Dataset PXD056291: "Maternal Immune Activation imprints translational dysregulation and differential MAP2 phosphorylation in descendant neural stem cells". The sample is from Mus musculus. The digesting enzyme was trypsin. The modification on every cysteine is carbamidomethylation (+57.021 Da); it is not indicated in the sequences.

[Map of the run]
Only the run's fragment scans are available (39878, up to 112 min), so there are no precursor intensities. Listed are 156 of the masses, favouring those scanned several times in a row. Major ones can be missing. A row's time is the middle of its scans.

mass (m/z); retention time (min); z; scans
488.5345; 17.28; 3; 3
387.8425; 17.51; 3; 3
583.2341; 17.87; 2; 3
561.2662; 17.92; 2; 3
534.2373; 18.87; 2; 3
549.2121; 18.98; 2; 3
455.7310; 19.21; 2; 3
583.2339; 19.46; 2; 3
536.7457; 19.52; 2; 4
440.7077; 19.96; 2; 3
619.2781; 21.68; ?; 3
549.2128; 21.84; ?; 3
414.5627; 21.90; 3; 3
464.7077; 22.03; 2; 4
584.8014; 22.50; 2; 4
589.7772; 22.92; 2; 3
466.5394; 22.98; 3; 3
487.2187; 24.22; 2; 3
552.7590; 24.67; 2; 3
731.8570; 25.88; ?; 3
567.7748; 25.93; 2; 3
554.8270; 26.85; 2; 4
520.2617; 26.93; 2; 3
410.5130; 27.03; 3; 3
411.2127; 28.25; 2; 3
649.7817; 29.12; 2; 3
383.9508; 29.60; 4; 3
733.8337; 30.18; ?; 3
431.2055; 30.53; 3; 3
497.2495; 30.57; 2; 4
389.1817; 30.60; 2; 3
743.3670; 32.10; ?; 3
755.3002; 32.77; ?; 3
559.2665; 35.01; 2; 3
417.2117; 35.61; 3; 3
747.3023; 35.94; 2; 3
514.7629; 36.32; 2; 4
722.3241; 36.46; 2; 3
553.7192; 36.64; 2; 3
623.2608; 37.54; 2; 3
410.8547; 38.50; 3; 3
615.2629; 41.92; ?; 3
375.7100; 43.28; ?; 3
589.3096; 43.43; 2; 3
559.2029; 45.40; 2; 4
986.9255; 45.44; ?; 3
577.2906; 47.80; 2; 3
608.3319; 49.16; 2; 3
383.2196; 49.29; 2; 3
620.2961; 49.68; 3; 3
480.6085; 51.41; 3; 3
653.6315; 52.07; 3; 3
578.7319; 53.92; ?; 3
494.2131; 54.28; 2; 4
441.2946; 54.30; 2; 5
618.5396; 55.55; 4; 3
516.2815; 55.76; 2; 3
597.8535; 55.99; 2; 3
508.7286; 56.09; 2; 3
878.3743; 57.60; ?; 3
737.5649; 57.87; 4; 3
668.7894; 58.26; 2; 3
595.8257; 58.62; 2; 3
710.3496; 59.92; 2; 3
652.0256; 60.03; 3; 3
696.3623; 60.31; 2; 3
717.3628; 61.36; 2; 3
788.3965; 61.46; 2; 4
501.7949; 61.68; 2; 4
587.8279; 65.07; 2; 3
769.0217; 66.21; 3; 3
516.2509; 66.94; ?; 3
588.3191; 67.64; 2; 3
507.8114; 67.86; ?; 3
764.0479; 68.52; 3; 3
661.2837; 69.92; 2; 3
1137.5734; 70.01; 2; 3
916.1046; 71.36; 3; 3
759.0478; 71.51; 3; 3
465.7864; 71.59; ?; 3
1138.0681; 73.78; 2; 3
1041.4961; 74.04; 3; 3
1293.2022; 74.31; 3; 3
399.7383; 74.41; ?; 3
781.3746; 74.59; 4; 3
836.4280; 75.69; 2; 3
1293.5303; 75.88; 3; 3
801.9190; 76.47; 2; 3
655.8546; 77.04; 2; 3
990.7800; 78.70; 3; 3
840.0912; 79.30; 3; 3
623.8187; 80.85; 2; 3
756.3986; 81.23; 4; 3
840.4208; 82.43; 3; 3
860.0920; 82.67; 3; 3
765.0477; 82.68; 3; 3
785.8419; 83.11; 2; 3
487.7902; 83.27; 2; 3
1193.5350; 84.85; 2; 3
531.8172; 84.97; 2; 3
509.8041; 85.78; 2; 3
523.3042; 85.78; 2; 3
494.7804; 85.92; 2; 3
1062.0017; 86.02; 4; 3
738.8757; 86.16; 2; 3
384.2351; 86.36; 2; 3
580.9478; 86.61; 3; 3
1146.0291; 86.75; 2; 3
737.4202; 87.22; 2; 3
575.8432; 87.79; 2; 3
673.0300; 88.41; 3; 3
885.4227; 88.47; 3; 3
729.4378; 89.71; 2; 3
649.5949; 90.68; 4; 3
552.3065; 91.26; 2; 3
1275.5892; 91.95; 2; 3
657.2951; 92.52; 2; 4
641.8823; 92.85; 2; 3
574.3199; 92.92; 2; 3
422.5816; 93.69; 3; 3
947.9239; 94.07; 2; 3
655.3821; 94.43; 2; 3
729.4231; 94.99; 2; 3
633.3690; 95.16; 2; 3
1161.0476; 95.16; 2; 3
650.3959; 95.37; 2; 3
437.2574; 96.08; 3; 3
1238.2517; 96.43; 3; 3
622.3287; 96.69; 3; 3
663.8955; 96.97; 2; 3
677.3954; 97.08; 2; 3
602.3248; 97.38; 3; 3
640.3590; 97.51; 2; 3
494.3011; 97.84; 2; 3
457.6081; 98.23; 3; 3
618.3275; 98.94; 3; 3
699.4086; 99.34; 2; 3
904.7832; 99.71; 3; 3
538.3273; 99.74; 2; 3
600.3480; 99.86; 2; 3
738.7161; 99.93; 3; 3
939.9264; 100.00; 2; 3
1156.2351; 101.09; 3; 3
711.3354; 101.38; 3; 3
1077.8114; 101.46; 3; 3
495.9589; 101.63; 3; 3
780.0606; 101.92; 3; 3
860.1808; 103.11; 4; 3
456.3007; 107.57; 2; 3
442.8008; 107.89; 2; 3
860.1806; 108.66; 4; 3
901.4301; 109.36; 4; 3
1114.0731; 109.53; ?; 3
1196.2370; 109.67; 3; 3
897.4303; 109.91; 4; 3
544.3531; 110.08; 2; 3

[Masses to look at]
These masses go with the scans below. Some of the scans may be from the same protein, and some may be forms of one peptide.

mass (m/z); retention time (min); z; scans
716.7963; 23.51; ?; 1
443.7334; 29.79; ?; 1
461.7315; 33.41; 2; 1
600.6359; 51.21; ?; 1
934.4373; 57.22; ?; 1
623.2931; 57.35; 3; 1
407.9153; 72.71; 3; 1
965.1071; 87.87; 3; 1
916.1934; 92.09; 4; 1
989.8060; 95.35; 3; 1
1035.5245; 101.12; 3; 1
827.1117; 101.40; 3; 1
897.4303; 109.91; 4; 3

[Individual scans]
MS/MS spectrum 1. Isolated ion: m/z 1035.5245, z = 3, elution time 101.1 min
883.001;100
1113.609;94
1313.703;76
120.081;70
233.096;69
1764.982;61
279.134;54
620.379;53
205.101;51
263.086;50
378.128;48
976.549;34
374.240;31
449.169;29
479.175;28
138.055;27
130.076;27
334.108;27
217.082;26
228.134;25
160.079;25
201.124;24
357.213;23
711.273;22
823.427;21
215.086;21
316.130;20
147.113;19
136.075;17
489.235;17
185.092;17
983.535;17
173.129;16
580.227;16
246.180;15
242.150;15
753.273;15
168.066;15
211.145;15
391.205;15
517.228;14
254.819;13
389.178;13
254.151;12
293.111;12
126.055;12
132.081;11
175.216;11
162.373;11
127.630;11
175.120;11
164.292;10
Sequences that fit: {"MTTDFDLSLDNSPLLQSIHQLDFVQVK": "very likely, 90%"}
Assigned peaks: y15++ = 883.001, y9 = 1113.609, y11 = 1313.703, imm(F) = 120.081, b2 = 233.096, y15 = 1764.982, y5 = 620.379, a2 = 205.101, internal DFD = 378.128, y8 = 976.549, y3 = 374.240, b4 = 449.169, internal TDFD = 479.175, internal TD = 217.082, internal VQ = 228.134, internal LS = 201.124, y3-NH3 = 357.213, b6 = 711.273, b2-H2O = 215.086, b3-H2O = 316.130, y1 = 147.113, internal SP = 185.092, y17++ = 983.535, internal LS-CO = 173.129, y2 = 246.180, internal LQ = 242.150, internal PL = 211.145

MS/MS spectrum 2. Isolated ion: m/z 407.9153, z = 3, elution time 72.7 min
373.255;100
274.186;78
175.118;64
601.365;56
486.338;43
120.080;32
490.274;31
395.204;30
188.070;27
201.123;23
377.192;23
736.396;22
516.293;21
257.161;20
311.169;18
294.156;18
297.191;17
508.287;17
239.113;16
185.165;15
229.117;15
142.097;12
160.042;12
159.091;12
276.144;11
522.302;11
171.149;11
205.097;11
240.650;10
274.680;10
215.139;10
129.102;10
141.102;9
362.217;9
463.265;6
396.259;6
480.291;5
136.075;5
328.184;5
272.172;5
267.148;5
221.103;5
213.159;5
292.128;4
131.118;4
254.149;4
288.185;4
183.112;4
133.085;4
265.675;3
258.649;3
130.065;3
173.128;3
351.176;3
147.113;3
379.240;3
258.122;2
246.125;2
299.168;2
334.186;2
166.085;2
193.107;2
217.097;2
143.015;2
Sequences that fit: {"GVHTLLDLVVR": "near certain, 99%"}
Assigned peaks: y3 = 373.255, y2 = 274.186, y1 = 175.118, y5 = 601.365, y4 = 486.338, b5-H2O = 490.274, b4 = 395.204, internal LD-CO = 201.123, b4-H2O = 377.192, b7 = 736.396, y2-NH3 = 257.161, b3 = 294.156, b5 = 508.287, internal HT = 239.113, internal LV-CO = 185.165, internal LD = 229.117, b3-H2O = 276.144, internal TL = 215.139, a2 = 129.102, a5 = 480.291, internal DLV = 328.184, internal HT-H2O = 221.103, internal LV = 213.159

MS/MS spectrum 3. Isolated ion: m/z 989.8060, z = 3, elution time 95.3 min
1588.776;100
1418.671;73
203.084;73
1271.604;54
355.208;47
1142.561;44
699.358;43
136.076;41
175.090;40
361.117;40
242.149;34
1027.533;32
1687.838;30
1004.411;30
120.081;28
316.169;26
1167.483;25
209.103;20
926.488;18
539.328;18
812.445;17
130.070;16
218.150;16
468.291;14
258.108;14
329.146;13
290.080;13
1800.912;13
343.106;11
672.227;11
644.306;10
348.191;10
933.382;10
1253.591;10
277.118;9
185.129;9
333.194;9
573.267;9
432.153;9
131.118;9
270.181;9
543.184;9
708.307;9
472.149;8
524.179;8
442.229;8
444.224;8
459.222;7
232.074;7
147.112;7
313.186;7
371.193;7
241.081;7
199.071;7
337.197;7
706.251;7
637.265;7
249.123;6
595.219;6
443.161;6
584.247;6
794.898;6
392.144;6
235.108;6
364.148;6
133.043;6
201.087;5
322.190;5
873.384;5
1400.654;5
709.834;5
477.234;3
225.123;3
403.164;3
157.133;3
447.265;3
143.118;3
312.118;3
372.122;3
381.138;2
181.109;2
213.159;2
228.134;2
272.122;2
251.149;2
Sequences that fit: {"MALQEACEAYLVGLFEDTNLCAIHAK": "near certain, 99%"}
Assigned peaks: y14 = 1588.776, y12 = 1418.671, b2 = 203.084, y11 = 1271.604, y3 = 355.208, y10 = 1142.561, y6 = 699.358, imm(Y) = 136.076, a2 = 175.090, internal EAC = 361.117, internal LQ = 242.149, y9 = 1027.533, y15 = 1687.838, b9 = 1004.411, imm(F) = 120.081, b3 = 316.169, b10 = 1167.483, internal HA = 209.103, y8 = 926.488, y5 = 539.328, y7 = 812.445, y2 = 218.150, y4 = 468.291, internal QE = 258.108, internal QEA = 329.146, internal CE = 290.080, y16 = 1800.912, internal EAC-H2O = 343.106, b6 = 644.306, internal AYL = 348.191, b8 = 933.382, y11-H2O = 1253.591, internal FE = 277.118, internal AL = 185.129, b5 = 573.267, internal ACEA = 432.153, internal LVG = 270.181, internal CEAY = 524.179, internal ALQE = 442.229, b4 = 444.224, internal AC = 232.074, y1 = 147.112, internal ALQ = 313.186, internal LQE = 371.193, y3-H2O = 337.197, internal FE-CO = 249.123, y14++ = 794.898, internal FED = 392.144, internal AY = 235.108, internal EAY = 364.148, imm(C(cam)) = 133.043, internal EA = 201.087, y12-H2O = 1400.654, y12++ = 709.834, internal EAYL = 477.234, internal AL-CO = 157.133, internal HA-CO = 181.109, internal LV = 213.159, internal NL = 228.134, internal IH = 251.149

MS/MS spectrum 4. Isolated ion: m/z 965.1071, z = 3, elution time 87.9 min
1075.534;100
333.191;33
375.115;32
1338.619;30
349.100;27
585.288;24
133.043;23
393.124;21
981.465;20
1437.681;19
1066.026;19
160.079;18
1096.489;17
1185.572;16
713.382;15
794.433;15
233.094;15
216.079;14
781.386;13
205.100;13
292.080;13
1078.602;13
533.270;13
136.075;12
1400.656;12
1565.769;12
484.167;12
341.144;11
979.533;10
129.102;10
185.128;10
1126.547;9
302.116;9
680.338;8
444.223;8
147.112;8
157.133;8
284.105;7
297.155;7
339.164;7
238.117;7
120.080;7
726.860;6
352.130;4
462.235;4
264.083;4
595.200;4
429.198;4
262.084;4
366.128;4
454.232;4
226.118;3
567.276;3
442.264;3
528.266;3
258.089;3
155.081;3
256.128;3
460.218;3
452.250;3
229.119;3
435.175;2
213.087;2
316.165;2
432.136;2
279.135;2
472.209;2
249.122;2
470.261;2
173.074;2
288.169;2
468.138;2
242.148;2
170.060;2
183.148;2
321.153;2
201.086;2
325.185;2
Sequences that fit: {"MTCMGYPGTTLDKVELDAETFAEWK": "near certain, 99%"}
Assigned peaks: y19++ = 1075.534, y2 = 333.191, b3-H2O = 375.115, y11 = 1338.619, internal CMG = 349.100, internal PGTTLD = 585.288, imm(C(cam)) = 133.043, b3 = 393.124, y8 = 981.465, y12 = 1437.681, y9 = 1096.489, y21++ = 1185.572, b2 = 233.094, y6 = 781.386, a2 = 205.100, internal CM = 292.080, y4 = 533.270, imm(Y) = 136.075, y13 = 1565.769, y1-H2O = 129.102, y5 = 680.338, y3-H2O = 444.223, y1 = 147.112, internal PGT-H2O = 238.117, imm(F) = 120.080, internal MGY = 352.130, y3 = 462.235, internal CM-CO = 264.083, internal ELDA = 429.198, internal TC = 262.084, internal PG = 155.081, internal PGT = 256.128, internal LD = 229.119, y2-NH3 = 316.165, internal TF = 249.122, internal PGTTL = 470.261, internal AE = 201.086

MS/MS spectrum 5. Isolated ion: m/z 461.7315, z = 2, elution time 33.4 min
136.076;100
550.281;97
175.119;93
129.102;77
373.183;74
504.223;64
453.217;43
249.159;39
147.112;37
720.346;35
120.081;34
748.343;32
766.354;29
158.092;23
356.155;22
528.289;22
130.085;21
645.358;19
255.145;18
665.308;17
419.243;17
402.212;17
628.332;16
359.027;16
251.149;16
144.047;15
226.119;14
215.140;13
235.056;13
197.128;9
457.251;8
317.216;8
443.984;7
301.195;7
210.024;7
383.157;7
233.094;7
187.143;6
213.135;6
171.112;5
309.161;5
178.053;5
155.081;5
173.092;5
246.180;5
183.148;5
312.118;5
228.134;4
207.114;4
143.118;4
Sequences that fit: {"RTDMPFR": "near certain, 99%"}
Assigned peaks: y4 = 550.281, y1 = 175.119, b3 = 373.183, b4 = 504.223, p-NH3++ = 453.217, a6 = 720.346, imm(F) = 120.081, b6 = 748.343, y6 = 766.354, y1-NH3 = 158.092, b3-NH3 = 356.155, y5 = 665.308, y3 = 419.243, y3-NH3 = 402.212

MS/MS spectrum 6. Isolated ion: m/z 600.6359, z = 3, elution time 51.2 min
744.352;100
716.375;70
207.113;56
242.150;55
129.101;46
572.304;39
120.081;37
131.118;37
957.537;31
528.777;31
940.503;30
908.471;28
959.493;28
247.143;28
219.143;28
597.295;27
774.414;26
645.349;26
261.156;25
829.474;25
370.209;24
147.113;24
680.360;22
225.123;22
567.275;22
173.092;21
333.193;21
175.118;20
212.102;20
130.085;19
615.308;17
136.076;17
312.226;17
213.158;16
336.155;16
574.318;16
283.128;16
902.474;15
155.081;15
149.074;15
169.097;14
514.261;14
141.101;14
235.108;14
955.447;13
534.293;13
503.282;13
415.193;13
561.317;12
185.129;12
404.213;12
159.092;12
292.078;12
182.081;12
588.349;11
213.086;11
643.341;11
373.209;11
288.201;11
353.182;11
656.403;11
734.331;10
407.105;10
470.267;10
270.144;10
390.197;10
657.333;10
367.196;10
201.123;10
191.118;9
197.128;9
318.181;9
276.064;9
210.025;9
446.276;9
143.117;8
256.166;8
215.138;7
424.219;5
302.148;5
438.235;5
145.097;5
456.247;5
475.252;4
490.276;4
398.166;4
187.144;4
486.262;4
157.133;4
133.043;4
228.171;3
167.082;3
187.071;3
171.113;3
Sequences that fit: {"REEVTEPGGAGEAALWK": "near certain, 99%"}
Assigned peaks: b6 = 744.352, y1-H2O = 129.101, y11++ = 528.777, y10 = 959.493, b5-H2O = 597.295, y7 = 774.414, y1 = 147.113, y2 = 333.193, internal PGG = 212.102, y1-NH3 = 130.085, b5 = 615.308, y9 = 902.474, b4 = 514.261, b9 = 955.447, b3 = 415.193, imm(W) = 159.092, y5 = 588.349, y3 = 446.276, internal AAL = 256.166, b3-NH3 = 398.166

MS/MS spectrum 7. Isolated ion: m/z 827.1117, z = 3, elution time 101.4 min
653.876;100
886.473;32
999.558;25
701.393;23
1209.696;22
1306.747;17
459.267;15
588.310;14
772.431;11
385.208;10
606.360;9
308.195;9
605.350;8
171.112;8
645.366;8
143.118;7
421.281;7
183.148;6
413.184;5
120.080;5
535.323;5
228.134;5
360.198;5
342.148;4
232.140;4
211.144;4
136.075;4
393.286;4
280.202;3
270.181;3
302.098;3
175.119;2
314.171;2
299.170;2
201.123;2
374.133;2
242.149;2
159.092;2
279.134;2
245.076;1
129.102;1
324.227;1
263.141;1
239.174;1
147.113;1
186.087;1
Sequences that fit: {"AVVDVQFDEGLPPILNALEVQGR": "near certain, 99%"}
Assigned peaks: y12++ = 653.876, y8 = 886.473, y9 = 999.558, y6 = 701.393, y11 = 1209.696, y12 = 1306.747, y4 = 459.267, y5 = 588.310, y7 = 772.431, b4 = 385.208, internal PPILNA = 606.360, internal LPP = 308.195, y11++ = 605.350, b2 = 171.112, y12-NH3++ = 645.366, a2 = 143.118, internal LPPI = 421.281, internal LP-CO = 183.148, imm(F) = 120.080, internal PPILN = 535.323, internal VQ = 228.134, y3 = 360.198, y2 = 232.140, internal LP = 211.144, b3 = 270.181, internal DEG = 302.098, y1 = 175.119, internal VVD = 314.171, internal LNA = 299.170, internal DE = 245.076, internal PIL = 324.227, internal NA = 186.087

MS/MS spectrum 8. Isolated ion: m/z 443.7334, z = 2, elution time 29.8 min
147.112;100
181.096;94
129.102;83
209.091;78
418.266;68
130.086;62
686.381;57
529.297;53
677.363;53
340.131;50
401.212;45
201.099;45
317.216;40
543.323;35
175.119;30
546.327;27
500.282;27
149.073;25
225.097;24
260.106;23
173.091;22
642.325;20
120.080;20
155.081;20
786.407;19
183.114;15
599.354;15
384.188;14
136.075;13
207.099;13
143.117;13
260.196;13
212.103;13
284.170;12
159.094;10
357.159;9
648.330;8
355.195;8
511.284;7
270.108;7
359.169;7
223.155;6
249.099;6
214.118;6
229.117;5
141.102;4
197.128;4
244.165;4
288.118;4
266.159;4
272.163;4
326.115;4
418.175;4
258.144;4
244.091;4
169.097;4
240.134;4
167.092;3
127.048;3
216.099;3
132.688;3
Sequences that fit: {"AESVVPER": "near certain, 98%"}
Assigned peaks: y6 = 686.381, y3 = 401.212, y1 = 175.119, y4 = 500.282, a2 = 173.091, y5 = 599.354, y3-NH3 = 384.188, b3-H2O = 270.108, b3 = 288.118

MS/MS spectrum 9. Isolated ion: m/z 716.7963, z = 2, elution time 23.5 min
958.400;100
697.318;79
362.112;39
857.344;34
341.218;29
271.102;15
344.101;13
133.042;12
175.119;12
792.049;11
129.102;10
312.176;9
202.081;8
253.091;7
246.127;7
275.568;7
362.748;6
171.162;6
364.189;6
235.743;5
Sequences that fit: {"NSCITCPQCHR": "near certain, 99%"}
Assigned peaks: y7 = 958.400, y5 = 697.318, b3 = 362.112, y6 = 857.344, b3-H2O = 344.101, imm(C(cam)) = 133.042, y1 = 175.119, y2 = 312.176, b2 = 202.081

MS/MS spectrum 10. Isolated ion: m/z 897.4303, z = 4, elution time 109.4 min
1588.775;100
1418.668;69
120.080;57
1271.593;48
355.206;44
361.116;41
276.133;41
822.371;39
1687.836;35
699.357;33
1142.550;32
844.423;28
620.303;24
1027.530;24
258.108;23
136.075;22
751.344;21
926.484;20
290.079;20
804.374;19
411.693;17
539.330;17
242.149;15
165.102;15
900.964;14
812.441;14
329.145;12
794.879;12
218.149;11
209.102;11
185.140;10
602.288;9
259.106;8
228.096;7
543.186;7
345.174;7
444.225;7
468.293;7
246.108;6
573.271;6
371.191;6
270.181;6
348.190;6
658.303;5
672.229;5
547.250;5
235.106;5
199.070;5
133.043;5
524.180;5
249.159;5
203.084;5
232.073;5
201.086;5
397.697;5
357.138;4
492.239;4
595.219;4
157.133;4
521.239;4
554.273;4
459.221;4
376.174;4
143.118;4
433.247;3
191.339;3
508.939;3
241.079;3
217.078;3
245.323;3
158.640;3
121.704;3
Relative to scan 3, the neutral mass is about 619.30 Da heavier. Shared peaks include that scan's y8, y9, y10, y11, y12, y14, y14++ and y15. Moved by the same mass: scan 3's b2 to 822.371 (b8 here).
Sequences that fit: {"FQSSAVMALQEACEAYLVGLFEDTNLCAIHAK": "near certain, 99%"}
Assigned peaks: y14 = 1588.775, y12 = 1418.668, imm(F) = 120.080, y11 = 1271.593, y3 = 355.206, internal EAC = 361.116, b2 = 276.133, b8 = 822.371, y15 = 1687.836, y6 = 699.357, y10 = 1142.550, y15++ = 844.423, b6 = 620.303, y9 = 1027.530, internal QE = 258.108, imm(Y) = 136.075, b7 = 751.344, y8 = 926.484, internal CE = 290.079, b8-H2O = 804.374, y5 = 539.330, internal LQ = 242.149, y16++ = 900.964, y7 = 812.441, internal QEA = 329.145, y14++ = 794.879, y2 = 218.149, internal HA = 209.102, b6-H2O = 602.288, b2-NH3 = 259.106, internal SSA-H2O = 228.096, internal SSAV = 345.174, internal MALQ = 444.225, y4 = 468.293, internal SSA = 246.108, internal LQE = 371.191, internal LVG = 270.181, internal AYL = 348.190, internal AY = 235.106, imm(C(cam)) = 133.043, internal CEAY = 524.180, internal MA = 203.084, internal AC = 232.073, internal EA = 201.086, b5 = 521.239

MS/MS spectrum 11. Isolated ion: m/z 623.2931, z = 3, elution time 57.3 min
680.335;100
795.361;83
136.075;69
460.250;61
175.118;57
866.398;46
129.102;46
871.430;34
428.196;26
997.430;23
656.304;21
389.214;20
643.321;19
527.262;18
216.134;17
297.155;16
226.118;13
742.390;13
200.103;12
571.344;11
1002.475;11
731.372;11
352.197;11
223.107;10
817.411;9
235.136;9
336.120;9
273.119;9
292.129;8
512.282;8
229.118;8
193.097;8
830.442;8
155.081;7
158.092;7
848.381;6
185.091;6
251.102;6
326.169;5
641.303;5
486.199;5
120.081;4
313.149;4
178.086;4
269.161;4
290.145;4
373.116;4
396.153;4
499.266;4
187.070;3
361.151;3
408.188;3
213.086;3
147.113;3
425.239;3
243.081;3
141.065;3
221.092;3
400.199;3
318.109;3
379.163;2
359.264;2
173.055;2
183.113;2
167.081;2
Sequences that fit: {"SKPGAAMVEMADGYAVDR": "near certain, 99%"}
Assigned peaks: y6 = 680.335, y7 = 795.361, imm(Y) = 136.075, y4 = 460.250, y1 = 175.118, y8 = 866.398, b9 = 871.430, internal PGAAM = 428.196, y9 = 997.430, y3 = 389.214, b7 = 643.321, internal PGAAMV = 527.262, b2 = 216.134, internal PGAA = 297.155, internal PGA = 226.118, b8 = 742.390, internal GAA = 200.103, b10 = 1002.475, b4-H2O = 352.197, internal DGY = 336.120, y2-NH3 = 273.119, internal GYA = 292.129, b6 = 512.282, internal VE = 229.118, internal GY-CO = 193.097, internal PG = 155.081, y1-NH3 = 158.092, y8-H2O = 848.381, y2 = 290.145, internal AD = 187.070, internal GY = 221.092, internal MAD = 318.109, internal DG = 173.055

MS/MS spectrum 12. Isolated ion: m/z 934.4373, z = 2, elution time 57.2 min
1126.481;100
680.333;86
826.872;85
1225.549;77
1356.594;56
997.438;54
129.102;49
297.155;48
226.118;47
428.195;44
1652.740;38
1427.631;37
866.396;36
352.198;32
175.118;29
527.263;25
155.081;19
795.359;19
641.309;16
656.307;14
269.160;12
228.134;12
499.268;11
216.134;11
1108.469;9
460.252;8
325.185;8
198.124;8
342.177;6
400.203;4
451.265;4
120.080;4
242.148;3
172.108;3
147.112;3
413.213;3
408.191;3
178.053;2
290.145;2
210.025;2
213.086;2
The same neutral mass as scan 11, at another charge and at about the same time. Recurring here: that scan's b2, y1, y2, y4, y6, y7, y8 and y9.
Sequences that fit: {"SKPGAAMVEMADGYAVDR": "near certain, 99%"}
Assigned peaks: y10 = 1126.481, y6 = 680.333, y16++ = 826.872, y11 = 1225.549, y12 = 1356.594, y9 = 997.438, internal PGAA = 297.155, internal PGA = 226.118, internal PGAAM = 428.195, y16 = 1652.740, y13 = 1427.631, y8 = 866.396, b4-H2O = 352.198, y1 = 175.118, internal PGAAMV = 527.263, internal PG = 155.081, y7 = 795.359, b2 = 216.134, y10-H2O = 1108.469, y4 = 460.252, b2-H2O = 198.124, y2 = 290.145

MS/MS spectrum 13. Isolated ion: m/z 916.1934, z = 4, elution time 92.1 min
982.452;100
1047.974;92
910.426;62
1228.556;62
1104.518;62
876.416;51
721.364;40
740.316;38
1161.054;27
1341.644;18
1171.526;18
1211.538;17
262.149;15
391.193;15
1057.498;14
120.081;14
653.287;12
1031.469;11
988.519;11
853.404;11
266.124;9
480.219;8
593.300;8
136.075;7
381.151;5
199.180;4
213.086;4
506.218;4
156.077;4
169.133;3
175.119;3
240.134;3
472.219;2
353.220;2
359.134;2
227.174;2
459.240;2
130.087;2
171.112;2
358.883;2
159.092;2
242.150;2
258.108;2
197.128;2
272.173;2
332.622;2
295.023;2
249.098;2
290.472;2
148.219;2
Sequences that fit: {"HQDVLQPVAGPGHWNDPDMLLIGNFGLSFDESR": "near certain, 99%"}
Assigned peaks: b18++ = 982.452, b19++ = 1047.974, y8 = 910.426, y11 = 1228.556, b20++ = 1104.518, b16++ = 876.416, b6 = 721.364, y6 = 740.316, b21++ = 1161.054, y12 = 1341.644, y10 = 1171.526, y11-NH3 = 1211.538, y2 = 262.149, y3 = 391.193, y9 = 1057.498, imm(F) = 120.081, y5 = 653.287, b9 = 988.519, y7 = 853.404, b2 = 266.124, b4 = 480.219, b5 = 593.300, b3 = 381.151, internal LL-CO = 199.180, internal DP = 213.086, y4 = 506.218, internal PV-CO = 169.133, y1 = 175.119, internal LL = 227.174, b8++ = 459.240, internal VA = 171.112, imm(W) = 159.092, internal LQ = 242.150, internal PV = 197.128, b2-NH3 = 249.098

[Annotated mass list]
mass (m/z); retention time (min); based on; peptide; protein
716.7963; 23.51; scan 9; NSCITCPQCHR; Trim9
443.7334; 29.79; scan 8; AESVVPER; Mvd
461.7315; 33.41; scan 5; RTDMPFR; Naga
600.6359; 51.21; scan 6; REEVTEPGGAGEAALWK; Tdrkh
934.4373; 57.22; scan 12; SKPGAAMVEMADGYAVDR; Hnrnpl
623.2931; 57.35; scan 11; SKPGAAMVEMADGYAVDR; Hnrnpl
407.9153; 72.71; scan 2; GVHTLLDLVVR; Exosc4
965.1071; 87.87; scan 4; MTCMGYPGTTLDKVELDAETFAEWK; Naga
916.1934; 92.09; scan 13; HQDVLQPVAGPGHWNDPDMLLIGNFGLSFDESR; Naga
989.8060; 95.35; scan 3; MALQEACEAYLVGLFEDTNLCAIHAK; H3c1
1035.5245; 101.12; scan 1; MTTDFDLSLDNSPLLQSIHQLDFVQVK; Trim9
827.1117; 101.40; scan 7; AVVDVQFDEGLPPILNALEVQGR; Atp5f1b
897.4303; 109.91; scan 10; FQSSAVMALQEACEAYLVGLFEDTNLCAIHAK; H3c1

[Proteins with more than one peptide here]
- Scans 1 and 9: 2 peptides of E3 ubiquitin-protein ligase TRIM9 (Trim9, Q8C7M3). These scans cover residues 123-133 and 409-435 of its 817 residues.
- Scans 3 and 10: 2 peptides of Histone H3.1 (H3c1, P68433). These scans cover residues 85-116 of its 136 residues.
- Scans 4, 5 and 13: 3 peptides of Alpha-N-acetylgalactosaminidase (Naga, Q9QWR8). These scans cover residues 125-149, 235-267 and 344-350 of its 415 residues.